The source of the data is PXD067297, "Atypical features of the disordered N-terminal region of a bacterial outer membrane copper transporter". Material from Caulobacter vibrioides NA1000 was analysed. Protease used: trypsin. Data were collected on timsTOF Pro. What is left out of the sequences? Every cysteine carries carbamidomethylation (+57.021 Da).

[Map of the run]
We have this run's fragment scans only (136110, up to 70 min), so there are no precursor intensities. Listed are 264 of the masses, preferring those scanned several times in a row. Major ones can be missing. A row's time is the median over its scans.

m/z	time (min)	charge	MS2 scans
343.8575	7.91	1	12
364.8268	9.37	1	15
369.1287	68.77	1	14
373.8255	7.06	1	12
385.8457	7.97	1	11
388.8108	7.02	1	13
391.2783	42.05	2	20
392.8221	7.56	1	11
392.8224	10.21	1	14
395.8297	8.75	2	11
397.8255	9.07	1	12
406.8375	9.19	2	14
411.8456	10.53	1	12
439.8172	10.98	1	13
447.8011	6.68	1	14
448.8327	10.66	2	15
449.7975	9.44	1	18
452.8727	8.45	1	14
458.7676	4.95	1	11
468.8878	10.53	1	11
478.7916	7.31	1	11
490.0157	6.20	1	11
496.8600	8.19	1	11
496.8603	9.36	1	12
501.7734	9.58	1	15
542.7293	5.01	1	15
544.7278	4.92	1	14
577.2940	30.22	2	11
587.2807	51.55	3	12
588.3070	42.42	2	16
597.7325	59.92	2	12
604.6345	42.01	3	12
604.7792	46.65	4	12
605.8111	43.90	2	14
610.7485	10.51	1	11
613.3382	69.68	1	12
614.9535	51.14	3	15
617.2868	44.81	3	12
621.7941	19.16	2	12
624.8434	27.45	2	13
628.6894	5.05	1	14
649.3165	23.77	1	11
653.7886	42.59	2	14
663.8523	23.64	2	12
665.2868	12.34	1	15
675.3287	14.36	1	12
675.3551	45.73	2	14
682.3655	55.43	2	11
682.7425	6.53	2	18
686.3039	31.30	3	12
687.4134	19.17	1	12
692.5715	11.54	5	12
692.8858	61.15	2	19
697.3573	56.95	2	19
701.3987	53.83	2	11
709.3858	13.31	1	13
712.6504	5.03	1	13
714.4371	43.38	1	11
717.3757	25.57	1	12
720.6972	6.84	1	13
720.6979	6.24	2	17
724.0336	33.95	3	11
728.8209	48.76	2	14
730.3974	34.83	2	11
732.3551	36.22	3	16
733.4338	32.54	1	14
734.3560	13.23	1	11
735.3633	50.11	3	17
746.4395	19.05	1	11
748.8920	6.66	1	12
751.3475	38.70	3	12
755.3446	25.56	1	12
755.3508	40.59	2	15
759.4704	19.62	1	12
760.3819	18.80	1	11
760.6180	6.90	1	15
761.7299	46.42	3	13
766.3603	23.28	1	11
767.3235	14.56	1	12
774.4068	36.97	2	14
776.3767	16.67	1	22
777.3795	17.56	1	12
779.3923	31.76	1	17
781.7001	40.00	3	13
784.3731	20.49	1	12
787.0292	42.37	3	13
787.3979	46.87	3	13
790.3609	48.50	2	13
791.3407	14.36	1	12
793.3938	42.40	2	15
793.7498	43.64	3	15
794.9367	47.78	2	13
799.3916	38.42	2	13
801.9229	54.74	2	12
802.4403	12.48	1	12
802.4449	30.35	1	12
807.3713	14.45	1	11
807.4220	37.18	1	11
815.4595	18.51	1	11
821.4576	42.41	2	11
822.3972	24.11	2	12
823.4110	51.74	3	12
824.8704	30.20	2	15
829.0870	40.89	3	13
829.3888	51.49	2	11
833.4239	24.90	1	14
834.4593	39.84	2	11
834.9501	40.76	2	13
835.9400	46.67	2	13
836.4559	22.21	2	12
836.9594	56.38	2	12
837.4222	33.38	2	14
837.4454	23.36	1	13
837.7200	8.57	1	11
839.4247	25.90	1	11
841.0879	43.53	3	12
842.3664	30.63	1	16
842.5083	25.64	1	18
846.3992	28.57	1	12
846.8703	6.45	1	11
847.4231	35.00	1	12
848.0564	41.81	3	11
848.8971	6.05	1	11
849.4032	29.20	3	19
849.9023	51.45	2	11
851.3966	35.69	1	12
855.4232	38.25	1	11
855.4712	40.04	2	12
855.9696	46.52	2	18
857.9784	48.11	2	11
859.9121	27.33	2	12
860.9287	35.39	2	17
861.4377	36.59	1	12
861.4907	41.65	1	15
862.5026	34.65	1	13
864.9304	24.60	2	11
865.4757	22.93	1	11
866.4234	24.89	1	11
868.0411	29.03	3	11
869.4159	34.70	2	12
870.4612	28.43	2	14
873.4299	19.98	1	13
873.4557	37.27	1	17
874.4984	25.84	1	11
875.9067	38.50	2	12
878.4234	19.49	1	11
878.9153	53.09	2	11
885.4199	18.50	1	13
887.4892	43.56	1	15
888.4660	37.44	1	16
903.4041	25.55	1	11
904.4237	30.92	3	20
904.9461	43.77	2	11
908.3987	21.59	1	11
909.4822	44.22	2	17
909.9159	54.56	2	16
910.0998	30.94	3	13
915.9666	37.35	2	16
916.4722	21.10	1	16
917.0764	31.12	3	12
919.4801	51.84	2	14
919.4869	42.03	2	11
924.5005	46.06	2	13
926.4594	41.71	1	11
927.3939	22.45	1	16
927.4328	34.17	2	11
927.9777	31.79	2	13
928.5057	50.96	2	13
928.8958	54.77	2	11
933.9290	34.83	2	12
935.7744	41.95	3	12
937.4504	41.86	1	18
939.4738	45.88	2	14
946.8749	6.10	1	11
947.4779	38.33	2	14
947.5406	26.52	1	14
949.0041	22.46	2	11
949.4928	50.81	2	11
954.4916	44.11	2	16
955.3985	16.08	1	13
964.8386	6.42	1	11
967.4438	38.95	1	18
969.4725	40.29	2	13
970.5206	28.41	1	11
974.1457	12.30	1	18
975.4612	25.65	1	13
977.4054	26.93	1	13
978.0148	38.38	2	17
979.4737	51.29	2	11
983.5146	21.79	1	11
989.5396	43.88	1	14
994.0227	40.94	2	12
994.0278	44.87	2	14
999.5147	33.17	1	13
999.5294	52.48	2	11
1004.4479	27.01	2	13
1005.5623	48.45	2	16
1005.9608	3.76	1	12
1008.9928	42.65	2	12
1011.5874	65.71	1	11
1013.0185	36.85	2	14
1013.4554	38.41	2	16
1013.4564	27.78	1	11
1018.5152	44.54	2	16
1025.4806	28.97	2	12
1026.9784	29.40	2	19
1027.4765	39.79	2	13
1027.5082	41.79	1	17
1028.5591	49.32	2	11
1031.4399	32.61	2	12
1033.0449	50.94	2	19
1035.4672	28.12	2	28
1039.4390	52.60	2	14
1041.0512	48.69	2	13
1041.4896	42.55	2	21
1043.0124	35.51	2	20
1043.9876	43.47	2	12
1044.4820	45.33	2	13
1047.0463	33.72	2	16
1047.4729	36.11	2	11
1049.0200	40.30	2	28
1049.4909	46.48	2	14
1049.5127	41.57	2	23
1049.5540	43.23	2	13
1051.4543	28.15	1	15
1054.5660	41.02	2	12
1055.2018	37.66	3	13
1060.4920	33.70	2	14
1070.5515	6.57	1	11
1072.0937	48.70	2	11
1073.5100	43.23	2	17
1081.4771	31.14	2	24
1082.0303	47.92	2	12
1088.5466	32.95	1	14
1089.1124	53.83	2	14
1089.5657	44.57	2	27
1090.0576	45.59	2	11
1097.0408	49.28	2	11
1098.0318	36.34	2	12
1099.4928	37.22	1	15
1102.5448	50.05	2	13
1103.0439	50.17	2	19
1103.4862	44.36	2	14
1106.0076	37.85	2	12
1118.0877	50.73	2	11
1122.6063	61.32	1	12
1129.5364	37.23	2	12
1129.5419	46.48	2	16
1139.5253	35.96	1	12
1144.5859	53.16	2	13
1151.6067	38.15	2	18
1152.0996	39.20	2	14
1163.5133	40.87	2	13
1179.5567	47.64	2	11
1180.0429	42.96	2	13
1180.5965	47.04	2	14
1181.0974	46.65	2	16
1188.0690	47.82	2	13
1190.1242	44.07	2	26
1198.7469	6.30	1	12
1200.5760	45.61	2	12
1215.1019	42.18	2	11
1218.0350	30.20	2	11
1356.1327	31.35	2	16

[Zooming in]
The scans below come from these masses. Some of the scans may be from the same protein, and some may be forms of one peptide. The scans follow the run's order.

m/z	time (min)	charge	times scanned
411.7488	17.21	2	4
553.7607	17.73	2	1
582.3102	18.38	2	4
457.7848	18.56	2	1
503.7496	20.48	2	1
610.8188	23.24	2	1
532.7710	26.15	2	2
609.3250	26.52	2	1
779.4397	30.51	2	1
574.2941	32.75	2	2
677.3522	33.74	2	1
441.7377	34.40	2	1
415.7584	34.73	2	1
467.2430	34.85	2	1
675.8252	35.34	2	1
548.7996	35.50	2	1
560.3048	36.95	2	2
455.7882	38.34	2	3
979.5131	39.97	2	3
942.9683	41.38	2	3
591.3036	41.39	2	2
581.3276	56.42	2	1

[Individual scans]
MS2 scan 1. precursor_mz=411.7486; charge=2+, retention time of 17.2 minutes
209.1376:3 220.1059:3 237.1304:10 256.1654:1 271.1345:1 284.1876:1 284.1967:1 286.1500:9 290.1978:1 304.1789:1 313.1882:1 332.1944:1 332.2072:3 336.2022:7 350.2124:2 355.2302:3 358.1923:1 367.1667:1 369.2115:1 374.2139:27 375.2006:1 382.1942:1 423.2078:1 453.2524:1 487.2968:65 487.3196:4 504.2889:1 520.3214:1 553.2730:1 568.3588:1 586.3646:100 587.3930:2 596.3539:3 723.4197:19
Explained peaks:
374.21: y4
487.30: y5
586.36: y6
723.42: y7
237.13: b2
336.20: b3
520.32: b5
286.15: y3-NH3
209.14: a2
256.17: int LAA
284.20: int VLA
313.19: int LAAG
355.23: int VLAA
Top hit: VHVLAAGR
Est. probability: 99%

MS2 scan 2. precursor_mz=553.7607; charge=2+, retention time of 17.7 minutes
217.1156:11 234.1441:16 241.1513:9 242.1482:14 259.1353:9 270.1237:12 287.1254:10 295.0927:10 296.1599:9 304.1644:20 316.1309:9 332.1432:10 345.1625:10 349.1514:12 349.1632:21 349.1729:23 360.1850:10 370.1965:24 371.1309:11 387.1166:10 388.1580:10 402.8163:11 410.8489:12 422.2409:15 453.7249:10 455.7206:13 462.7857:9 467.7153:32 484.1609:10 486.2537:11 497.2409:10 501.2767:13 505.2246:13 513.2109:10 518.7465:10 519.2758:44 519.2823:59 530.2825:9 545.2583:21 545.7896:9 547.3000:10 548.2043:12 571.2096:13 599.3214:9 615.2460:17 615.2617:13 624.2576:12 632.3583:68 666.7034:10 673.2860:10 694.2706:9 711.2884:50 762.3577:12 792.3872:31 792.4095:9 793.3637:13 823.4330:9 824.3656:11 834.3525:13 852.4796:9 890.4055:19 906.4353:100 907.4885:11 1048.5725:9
Explained peaks:
234.14: y2
349.17: y3
519.28: y5
632.36: y6
792.39: y7
906.44: y8
453.72: y8^2
217.12: y2-NH3
332.14: y3-NH3
571.21: b5-NH3
Top hit: AENCIAVDSK
Est. probability: 99%

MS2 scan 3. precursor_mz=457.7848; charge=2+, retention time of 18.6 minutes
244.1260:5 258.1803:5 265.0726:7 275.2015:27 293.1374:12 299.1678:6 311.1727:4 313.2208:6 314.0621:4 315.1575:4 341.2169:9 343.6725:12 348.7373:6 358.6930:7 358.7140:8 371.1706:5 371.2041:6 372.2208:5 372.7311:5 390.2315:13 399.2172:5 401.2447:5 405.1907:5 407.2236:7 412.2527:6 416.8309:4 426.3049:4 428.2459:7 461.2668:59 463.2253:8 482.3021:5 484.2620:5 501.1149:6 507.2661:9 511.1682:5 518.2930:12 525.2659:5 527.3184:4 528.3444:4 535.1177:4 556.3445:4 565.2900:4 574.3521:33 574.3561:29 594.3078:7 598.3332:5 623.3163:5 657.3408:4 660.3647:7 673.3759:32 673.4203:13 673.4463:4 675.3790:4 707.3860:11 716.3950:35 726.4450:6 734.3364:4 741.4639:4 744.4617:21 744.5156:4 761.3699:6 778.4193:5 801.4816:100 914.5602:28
Explained peaks:
390.23: y3
461.27: y4
574.36: y5
673.42: y6
744.46: y7
372.73: y7^2
801.48: y8
401.24: y8^2
341.22: b4
258.18: y2-NH3
372.22: y3-H2O
556.34: y5-H2O
726.45: y7-H2O
313.22: a4
914.56: p
428.25: int LADK
Top hit: IGAVLADKK
Est. probability: 99%

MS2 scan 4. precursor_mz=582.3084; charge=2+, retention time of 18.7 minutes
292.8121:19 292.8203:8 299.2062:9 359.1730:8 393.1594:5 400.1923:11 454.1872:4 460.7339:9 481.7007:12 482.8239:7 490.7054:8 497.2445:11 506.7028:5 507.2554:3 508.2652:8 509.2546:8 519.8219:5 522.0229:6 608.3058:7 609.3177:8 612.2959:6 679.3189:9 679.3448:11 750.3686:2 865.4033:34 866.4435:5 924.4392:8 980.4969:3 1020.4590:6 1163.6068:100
Explained peaks:
507.26: y5
608.31: y6
679.34: y7
750.37: y8
865.40: y9
299.21: b3
509.25: b11^2
1163.61: p
Top hit: GKLDAATASMAK
Est. probability: 99%

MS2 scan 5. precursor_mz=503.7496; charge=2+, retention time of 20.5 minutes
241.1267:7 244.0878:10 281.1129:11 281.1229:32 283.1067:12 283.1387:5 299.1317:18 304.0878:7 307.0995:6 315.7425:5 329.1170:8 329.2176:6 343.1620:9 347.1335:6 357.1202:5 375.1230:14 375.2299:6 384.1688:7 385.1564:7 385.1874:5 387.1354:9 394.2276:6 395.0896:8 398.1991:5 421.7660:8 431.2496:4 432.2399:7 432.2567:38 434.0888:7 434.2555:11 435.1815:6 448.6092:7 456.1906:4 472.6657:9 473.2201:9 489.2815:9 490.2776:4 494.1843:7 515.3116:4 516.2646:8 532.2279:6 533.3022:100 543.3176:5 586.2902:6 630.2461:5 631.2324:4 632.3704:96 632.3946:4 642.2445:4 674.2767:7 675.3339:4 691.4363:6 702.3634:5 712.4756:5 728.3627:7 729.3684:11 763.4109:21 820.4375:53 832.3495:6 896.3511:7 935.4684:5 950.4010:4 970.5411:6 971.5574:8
Explained peaks:
375.23: y3
432.26: y4
533.30: y5
632.37: y6
763.41: y7
820.44: y8
935.47: y9
357.12: b4-H2O
456.19: b5-H2O
Top hit: ADGMVTGVTR
Est. probability: 99%

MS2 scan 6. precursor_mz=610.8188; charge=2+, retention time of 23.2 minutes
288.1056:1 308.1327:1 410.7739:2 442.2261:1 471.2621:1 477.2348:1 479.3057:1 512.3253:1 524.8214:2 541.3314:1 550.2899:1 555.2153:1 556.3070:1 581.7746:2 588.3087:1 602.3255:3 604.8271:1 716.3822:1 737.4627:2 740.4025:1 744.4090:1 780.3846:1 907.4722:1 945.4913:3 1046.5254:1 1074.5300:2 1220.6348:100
Explained peaks:
477.23: y5
780.38: y8
744.41: b7
945.49: b10
1074.53: b11
1046.53: y11-H2O
1220.63: p
Top hit: RGLNVGFSGGEK
Est. probability: 90%

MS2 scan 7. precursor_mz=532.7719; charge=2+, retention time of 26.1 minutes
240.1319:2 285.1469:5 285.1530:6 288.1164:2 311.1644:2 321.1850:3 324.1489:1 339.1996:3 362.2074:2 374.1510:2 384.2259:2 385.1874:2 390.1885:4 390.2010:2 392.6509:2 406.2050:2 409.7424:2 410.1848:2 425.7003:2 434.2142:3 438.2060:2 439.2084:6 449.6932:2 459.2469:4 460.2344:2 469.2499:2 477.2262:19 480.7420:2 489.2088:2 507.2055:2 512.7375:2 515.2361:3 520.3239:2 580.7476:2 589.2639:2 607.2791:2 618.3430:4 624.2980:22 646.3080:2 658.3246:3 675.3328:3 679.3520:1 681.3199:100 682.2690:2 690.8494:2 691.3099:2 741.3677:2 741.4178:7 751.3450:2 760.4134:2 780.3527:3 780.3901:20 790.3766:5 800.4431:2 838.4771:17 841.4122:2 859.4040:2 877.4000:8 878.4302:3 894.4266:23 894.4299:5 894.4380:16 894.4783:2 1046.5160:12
Explained peaks:
390.20: y4
477.23: y5
624.30: y6
681.32: y7
780.39: y8
894.43: y9
285.15: b3
384.23: b4
675.33: b7
607.28: y6-NH3
877.40: y9-NH3
439.21: y9-NH3^2
658.32: b7-NH3
Top hit: GLNVGFSGGEK
Est. probability: 99%

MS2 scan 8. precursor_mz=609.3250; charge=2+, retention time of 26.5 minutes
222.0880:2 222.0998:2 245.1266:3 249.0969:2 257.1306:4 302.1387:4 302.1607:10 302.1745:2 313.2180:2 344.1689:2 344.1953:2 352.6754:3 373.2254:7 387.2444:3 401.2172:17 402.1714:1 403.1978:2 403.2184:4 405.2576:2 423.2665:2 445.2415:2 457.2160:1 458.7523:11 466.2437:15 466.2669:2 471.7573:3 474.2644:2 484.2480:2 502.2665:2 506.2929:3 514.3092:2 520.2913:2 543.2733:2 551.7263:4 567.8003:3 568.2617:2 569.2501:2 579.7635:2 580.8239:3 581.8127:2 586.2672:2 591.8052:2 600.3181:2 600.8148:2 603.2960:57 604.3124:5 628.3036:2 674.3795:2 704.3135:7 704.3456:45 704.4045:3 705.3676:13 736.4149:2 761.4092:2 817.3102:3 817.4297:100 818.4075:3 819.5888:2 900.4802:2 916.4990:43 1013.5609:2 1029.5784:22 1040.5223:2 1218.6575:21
Explained peaks:
466.24: y3
603.30: y4
704.35: y5
352.68: y5^2
817.43: y6
916.50: y7
458.75: y7^2
1029.58: y8
580.82: y9^2
401.22: b4
514.31: b5
586.27: y4-NH3
344.17: y5-NH3^2
506.29: y8-H2O^2
373.23: a4
600.32: p-H2O^2
600.81: p-NH3^2
Top hit: GMLVITHYQR
Est. probability: 99%

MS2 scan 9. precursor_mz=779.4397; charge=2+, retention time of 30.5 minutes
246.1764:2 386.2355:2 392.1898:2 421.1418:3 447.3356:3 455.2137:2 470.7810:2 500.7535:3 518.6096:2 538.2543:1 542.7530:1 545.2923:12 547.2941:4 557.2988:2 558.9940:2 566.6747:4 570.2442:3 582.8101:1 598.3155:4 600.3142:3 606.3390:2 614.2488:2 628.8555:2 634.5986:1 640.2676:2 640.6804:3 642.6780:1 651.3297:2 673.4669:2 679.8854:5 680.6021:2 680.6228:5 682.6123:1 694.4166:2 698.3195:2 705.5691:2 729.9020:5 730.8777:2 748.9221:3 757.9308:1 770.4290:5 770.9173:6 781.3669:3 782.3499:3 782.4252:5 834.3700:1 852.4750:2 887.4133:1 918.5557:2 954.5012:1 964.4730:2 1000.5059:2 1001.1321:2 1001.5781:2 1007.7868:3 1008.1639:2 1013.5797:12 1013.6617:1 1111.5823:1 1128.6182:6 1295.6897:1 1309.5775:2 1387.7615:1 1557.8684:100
Explained peaks:
246.18: y2
1013.58: y9
1128.62: y10
628.86: y11^2
729.90: y13^2
545.29: b5
1111.58: y10-NH3
598.32: b11-H2O^2
1295.69: b12-NH3
770.43: p-H2O^2
770.92: p-NH3^2
1557.87: p
455.21: int PDEI
Top hit: VTTKDPDEIITVVK
Est. probability: 65%

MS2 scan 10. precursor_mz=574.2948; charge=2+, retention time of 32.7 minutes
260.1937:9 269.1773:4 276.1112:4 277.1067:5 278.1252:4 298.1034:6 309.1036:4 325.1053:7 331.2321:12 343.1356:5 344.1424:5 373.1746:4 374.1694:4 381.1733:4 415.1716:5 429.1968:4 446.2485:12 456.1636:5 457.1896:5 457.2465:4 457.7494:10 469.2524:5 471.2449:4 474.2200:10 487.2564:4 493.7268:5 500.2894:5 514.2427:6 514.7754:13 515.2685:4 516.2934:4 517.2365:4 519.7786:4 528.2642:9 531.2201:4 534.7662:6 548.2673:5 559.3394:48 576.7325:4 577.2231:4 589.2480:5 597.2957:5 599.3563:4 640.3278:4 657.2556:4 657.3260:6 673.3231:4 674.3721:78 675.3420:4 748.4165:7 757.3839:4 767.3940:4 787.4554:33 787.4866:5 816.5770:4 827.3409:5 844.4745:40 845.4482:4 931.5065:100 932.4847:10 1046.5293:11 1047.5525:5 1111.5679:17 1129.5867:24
Explained peaks:
260.19: y2
331.23: y3
559.34: y5
674.37: y6
787.46: y7
844.47: y8
931.51: y9
1046.53: y10
474.22: b5
589.25: b6
457.25: y9-H2O^2
457.75: y9-NH3^2
514.78: y10-H2O^2
515.27: y10-NH3^2
344.14: int DID
Top hit: TDSGLDIDALK
Est. probability: 99%

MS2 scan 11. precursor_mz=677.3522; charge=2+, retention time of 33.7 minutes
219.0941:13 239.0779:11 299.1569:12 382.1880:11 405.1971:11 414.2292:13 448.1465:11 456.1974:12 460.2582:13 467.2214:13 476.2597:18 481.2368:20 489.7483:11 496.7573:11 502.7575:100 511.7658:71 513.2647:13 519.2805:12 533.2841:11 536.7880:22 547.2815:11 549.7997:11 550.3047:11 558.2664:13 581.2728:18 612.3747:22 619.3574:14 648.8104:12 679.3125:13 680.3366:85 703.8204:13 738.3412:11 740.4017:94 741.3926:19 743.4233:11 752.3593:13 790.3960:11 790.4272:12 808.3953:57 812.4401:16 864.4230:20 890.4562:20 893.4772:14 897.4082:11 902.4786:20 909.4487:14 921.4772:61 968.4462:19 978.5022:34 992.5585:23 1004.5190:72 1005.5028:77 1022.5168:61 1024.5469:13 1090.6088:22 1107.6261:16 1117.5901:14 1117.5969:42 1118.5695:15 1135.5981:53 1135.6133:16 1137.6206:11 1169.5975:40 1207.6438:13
Explained peaks:
219.09: y2
513.26: y9^2
581.27: b5
680.34: b6
808.40: b7
921.48: b8
1022.52: b9
511.77: b9^2
1135.61: b10
893.48: y8-NH3
1004.52: b9-H2O
1005.50: b9-NH3
502.76: b9-H2O^2
1117.60: b10-H2O
1118.57: b10-NH3
467.22: int TIDH
Top hit: NTIDHVQITIAE
Est. probability: 99%

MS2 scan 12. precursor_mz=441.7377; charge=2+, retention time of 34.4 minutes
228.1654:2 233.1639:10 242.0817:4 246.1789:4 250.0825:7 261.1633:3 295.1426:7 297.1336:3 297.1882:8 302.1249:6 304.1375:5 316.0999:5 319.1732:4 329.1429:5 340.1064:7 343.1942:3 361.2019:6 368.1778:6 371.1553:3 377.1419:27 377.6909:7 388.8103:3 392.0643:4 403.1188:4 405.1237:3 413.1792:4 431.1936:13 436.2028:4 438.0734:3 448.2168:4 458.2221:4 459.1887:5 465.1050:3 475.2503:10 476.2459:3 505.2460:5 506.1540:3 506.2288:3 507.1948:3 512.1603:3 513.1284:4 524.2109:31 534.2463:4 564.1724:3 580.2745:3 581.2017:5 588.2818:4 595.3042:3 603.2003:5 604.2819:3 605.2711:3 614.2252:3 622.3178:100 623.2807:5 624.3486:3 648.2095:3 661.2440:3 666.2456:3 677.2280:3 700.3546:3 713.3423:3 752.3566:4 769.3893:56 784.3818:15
Explained peaks:
246.18: y2
361.20: y3
475.25: y4
622.32: y5
769.39: y6
261.16: b2
343.19: y3-H2O
458.22: y4-NH3
752.36: y6-NH3
505.25: b4-NH3
233.16: a2
295.14: int FF
329.14: int NDV
377.14: int FND
524.21: int FFND
Top hit: LFFNDVK
Est. probability: 98%

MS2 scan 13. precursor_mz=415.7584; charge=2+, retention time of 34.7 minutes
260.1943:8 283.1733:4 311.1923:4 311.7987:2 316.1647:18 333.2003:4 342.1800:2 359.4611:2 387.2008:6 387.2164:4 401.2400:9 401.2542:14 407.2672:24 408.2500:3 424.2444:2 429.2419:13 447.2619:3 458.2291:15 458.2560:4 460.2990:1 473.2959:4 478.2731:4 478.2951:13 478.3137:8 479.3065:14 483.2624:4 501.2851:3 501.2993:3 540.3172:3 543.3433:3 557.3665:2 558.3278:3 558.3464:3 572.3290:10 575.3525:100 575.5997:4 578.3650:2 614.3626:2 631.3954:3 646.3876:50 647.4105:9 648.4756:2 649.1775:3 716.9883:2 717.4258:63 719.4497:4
Explained peaks:
260.19: y2
407.27: y3
478.30: y4
575.35: y5
646.39: y6
717.43: y7
558.33: y5-NH3
316.16: int PAF
387.20: int APAF
Top hit: IAAPAFLK
Est. probability: 99%

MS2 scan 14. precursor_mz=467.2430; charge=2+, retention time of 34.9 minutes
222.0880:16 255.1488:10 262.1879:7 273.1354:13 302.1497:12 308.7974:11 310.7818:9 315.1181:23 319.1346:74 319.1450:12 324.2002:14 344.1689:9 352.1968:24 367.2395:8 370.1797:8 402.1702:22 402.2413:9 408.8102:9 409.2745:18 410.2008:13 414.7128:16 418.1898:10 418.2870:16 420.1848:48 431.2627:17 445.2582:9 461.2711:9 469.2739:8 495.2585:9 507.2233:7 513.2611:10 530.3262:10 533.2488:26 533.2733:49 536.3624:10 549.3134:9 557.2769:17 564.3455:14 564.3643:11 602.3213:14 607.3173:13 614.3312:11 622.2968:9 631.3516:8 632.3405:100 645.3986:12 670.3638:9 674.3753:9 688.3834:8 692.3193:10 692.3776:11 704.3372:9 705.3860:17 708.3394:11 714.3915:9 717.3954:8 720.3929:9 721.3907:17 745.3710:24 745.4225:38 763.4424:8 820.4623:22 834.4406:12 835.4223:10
Relative to scan 8, the neutral mass is about 284.16 Da lighter. Shifted by that mass: that scan's y5 to 420.18 (y3 here), y6 to 533.27 (y4 here), y7 to 632.34 (y5 here), y8 to 745.42 (y6 here).
Explained peaks:
319.15: y2
420.18: y3
533.27: y4
632.34: y5
745.42: y6
302.15: b3
402.17: y3-H2O
614.33: y5-H2O
352.20: int ITH
Top hit: GMLVITHY
Est. probability: 99%

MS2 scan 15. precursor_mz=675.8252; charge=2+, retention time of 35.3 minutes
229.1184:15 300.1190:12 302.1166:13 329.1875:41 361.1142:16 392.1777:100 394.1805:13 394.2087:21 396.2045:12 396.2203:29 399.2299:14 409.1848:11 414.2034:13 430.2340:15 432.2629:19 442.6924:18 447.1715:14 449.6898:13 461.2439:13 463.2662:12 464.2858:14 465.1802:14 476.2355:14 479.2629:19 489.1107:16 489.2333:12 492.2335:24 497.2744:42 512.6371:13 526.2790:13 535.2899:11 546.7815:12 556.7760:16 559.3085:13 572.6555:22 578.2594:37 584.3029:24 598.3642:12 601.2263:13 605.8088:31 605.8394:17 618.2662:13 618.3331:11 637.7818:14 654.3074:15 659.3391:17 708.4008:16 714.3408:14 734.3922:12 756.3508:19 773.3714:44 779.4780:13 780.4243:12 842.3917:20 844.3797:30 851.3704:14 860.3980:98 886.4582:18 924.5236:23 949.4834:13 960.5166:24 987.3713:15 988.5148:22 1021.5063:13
Explained peaks:
465.18: y4
578.26: y5
860.40: y8
229.12: b2
392.18: b3
659.34: b6
773.37: b7
886.46: b8
447.17: y4-H2O
842.39: y8-H2O
756.35: b7-NH3
396.22: int PANI
584.30: int PANITS
Top hit: LDYVPANITSEE
Est. probability: 99%

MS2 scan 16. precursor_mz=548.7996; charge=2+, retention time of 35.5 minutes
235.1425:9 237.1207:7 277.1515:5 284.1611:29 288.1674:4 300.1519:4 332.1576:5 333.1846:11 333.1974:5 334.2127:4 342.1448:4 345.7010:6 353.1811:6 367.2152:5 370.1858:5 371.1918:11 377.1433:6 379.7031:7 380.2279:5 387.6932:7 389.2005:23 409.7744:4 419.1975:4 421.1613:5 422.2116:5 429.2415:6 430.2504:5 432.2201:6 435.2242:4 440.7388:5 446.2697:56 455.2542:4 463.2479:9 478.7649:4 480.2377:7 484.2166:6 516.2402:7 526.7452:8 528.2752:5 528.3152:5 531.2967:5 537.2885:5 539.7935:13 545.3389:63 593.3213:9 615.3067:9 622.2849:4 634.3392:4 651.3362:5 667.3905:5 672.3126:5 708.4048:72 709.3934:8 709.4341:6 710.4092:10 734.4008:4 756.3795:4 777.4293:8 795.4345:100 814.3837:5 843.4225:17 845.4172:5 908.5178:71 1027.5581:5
Explained peaks:
333.18: y3
446.27: y4
545.34: y5
708.40: y6
795.43: y7
908.52: y8
389.20: b4
651.34: b6
429.24: y4-NH3
528.32: y5-NH3
345.70: y6-H2O^2
777.43: y7-H2O
284.16: b3-H2O
371.19: b4-H2O
539.79: p-H2O^2
Top hit: STLSYVLTGR
Est. probability: 99%

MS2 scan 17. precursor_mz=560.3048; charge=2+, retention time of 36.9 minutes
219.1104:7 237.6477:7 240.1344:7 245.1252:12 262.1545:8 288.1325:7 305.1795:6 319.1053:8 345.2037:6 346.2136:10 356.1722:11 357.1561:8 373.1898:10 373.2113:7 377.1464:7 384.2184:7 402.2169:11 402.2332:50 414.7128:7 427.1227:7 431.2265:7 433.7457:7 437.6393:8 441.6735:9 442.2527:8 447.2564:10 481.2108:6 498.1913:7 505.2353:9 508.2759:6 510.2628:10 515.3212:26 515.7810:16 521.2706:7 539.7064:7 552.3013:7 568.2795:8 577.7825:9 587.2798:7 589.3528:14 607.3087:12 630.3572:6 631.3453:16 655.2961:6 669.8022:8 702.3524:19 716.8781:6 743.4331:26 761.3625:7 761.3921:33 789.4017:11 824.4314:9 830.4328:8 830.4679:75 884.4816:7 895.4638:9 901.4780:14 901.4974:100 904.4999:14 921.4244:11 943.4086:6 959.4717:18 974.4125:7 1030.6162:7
Explained peaks:
305.18: y3
402.23: y4
515.32: y5
630.36: y6
743.43: y7
830.47: y8
901.50: y9
219.11: b2
384.22: y4-H2O
884.48: y9-NH3
442.25: y9-H2O^2
515.78: y10-H2O^2
587.28: b6-H2O
262.15: a3
Top hit: AFASLDLPGTK
Est. probability: 99%

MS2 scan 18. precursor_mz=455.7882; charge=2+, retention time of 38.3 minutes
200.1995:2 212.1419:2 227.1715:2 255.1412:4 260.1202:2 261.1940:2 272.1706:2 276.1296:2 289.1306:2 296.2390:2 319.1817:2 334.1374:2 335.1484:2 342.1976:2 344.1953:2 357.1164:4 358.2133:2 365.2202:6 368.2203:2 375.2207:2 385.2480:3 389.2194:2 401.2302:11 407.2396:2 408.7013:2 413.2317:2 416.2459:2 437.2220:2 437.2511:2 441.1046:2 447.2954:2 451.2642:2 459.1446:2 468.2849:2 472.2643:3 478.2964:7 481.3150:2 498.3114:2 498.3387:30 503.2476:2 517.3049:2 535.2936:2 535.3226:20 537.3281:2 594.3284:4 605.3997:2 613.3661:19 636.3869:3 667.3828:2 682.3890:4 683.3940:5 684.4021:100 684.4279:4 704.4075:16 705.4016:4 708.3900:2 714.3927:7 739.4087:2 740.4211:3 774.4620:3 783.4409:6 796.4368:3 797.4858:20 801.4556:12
Explained peaks:
272.17: y2
498.34: y4
613.37: y5
684.40: y6
797.49: y7
227.17: b2
255.14: y2-NH3
481.32: y4-NH3
Top hit: IIADLIPR
Est. probability: 99%

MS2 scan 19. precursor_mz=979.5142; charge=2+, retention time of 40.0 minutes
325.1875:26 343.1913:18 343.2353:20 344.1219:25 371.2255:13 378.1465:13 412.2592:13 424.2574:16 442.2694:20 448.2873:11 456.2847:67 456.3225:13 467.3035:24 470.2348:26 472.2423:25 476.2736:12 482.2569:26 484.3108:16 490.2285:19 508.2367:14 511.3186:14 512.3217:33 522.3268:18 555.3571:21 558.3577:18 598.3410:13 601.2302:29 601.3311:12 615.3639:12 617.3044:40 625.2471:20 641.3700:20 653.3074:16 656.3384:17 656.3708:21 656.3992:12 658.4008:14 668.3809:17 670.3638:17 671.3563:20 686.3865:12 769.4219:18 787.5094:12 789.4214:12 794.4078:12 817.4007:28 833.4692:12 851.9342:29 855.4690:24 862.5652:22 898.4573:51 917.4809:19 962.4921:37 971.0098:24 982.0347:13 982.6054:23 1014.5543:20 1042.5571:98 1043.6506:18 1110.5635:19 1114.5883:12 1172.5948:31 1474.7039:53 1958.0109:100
Explained peaks:
558.36: y5
1042.56: y11
1474.70: y15
794.41: y16^2
371.23: b4
484.31: b5
555.36: b6
686.39: b7
656.37: y6-NH3
668.38: b7-H2O
769.42: b8-H2O
898.46: b9-H2O
971.01: p-NH3^2
1958.01: p
Top hit: LVSAIAMTEPGAGSDLQGIK
Est. probability: 90%

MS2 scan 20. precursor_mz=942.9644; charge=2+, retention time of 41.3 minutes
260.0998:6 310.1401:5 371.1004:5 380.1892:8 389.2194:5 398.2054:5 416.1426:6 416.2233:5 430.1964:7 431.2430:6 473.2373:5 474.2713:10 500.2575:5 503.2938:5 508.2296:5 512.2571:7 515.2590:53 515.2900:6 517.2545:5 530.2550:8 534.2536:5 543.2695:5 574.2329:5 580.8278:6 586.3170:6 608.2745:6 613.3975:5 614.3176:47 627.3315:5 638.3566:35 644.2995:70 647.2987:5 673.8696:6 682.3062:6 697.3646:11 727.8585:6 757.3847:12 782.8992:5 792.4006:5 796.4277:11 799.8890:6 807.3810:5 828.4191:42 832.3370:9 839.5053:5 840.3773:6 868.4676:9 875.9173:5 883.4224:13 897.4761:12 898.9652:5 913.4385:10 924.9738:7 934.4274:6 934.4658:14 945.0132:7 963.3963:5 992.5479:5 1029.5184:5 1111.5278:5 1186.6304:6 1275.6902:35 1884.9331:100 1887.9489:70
Explained peaks:
515.26: y4
644.30: y5
757.38: y6
828.42: y7
530.26: b6
782.90: y14-H2O^2
398.21: b5-H2O
1111.53: b12-NH3
934.47: p-NH3^2
1884.93: p
416.14: int NGED
Top hit: GSASLNGEDLLALEPNER
Est. probability: 85%

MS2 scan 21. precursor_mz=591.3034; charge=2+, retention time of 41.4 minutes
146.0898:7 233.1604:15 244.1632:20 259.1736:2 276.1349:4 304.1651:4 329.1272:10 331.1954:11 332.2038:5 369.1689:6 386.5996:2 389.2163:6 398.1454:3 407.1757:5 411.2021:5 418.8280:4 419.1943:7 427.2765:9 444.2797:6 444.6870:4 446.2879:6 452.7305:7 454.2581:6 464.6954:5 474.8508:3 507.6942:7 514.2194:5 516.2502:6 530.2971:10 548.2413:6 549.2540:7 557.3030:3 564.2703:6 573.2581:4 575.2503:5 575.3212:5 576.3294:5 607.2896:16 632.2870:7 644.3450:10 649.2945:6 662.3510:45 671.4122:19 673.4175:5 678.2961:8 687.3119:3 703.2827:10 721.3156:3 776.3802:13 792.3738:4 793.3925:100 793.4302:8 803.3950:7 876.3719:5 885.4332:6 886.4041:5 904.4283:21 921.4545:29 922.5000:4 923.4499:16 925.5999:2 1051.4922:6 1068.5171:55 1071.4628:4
Explained peaks:
244.16: y2
331.20: y3
444.28: y4
575.32: y5
662.35: y6
793.39: y7
921.45: y8
1068.52: y9
389.22: b3
607.29: b5
557.30: y5-H2O
644.35: y6-H2O
904.43: y8-NH3
1051.49: y9-NH3
233.16: a2
276.13: int FQ
407.18: int FQM
419.19: int SMLS
Top hit: IFQMSMLSPK
Est. probability: 99%

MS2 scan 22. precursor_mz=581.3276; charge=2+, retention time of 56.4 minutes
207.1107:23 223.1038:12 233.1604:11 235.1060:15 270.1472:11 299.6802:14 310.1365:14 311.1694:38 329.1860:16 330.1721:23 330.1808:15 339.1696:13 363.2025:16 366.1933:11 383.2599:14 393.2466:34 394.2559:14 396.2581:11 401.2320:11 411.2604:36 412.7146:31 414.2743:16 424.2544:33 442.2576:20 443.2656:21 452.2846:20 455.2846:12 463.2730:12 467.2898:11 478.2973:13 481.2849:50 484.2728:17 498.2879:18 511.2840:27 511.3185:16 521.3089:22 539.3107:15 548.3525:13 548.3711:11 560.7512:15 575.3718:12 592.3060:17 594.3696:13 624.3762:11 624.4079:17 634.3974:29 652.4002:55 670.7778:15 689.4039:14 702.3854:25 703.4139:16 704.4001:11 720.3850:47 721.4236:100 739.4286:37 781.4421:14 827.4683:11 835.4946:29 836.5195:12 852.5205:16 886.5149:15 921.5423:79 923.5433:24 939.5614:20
Explained peaks:
223.10: y2
310.14: y3
720.39: y7
329.19: b3
442.26: b4
539.31: b5
652.40: b6
739.43: b7
852.52: b8
939.56: b9
702.39: y7-H2O
311.17: b3-H2O
424.25: b4-H2O
521.31: b5-H2O
634.40: b6-H2O
721.42: b7-H2O
835.49: b8-NH3
921.54: b9-H2O
511.32: a5
207.11: int SF-CO
235.11: int SF
498.29: int PLSLS
Top hit: LQSLPLSLSFG
Est. probability: 99%

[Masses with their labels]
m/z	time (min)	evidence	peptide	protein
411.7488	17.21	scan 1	VHVLAAGR	sufC
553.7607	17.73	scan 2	AENCIAVDSK	NADP-dependent malic enzyme (A0A0H3CFK2)
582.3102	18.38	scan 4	GKLDAATASMAK	Acyl-[acyl-carrier-protein] dehydrogenase MbtN (A0A0H3C2N9)
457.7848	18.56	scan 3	IGAVLADKK	pyridoxal kinase (A0A0H3C5I0)
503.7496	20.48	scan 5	ADGMVTGVTR	NADP-dependent malic enzyme (A0A0H3CFK2)
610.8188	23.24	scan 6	RGLNVGFSGGEK	sufC
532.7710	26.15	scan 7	GLNVGFSGGEK	sufC
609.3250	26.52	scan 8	GMLVITHYQR	sufC
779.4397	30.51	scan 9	VTTKDPDEIITVVK (uncertain)	NADP-dependent malic enzyme (A0A0H3CFK2), if the peptide is right
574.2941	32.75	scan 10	TDSGLDIDALK	sufC
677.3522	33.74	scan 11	NTIDHVQITIAE	zwf
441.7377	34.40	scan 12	LFFNDVK	Acyl-[acyl-carrier-protein] dehydrogenase MbtN (A0A0H3C2N9)
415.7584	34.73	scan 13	IAAPAFLK	sufC
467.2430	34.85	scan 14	GMLVITHY	sufC
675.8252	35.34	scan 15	LDYVPANITSEE	zwf
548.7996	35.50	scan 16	STLSYVLTGR	sufC
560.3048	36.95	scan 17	AFASLDLPGTK	GT1-family glycosyltransferase (A0A0H3CEZ7)
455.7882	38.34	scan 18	IIADLIPR	pyridoxal kinase (A0A0H3C5I0)
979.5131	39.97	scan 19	LVSAIAMTEPGAGSDLQGIK	Acyl-[acyl-carrier-protein] dehydrogenase MbtN (A0A0H3C2N9)
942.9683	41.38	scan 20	GSASLNGEDLLALEPNER	sufC
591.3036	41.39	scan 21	IFQMSMLSPK	sufC
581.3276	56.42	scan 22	LQSLPLSLSFG	zwf

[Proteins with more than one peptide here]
- Scans 1, 6, 7, 8, 10, 13, 14, 16, 20 and 21: 10 peptides of ATP-dependent transporter SufC (sufC, A0A0H3C8K7). These scans cover residues 41-50, 58-75, 115-122, 140-151, 156-165, 172-182, 197-206 and 216-223 of its 249 residues.
- Scans 2 and 5: 2 peptides of NADP-dependent malic enzyme (CCNA_03663, A0A0H3CFK2). These scans cover residues 223-232 and 557-566 of its 766 residues. Scan 9 may belong here too.
- Scans 3 and 18: 2 peptides of pyridoxal kinase (CCNA_00256, A0A0H3C5I0). These scans cover residues 138-145 and 192-200 of its 283 residues.
- Scans 4, 12 and 19: 3 peptides of Acyl-[acyl-carrier-protein] dehydrogenase MbtN (CCNA_00077, A0A0H3C2N9). These scans cover residues 127-146, 225-231 and 323-334 of its 391 residues.
- Scans 11, 15 and 22: 3 peptides of Glucose-6-phosphate 1-dehydrogenase (zwf, A0A0H3C940). These scans cover residues 87-98, 204-215 and 399-409 of its 487 residues.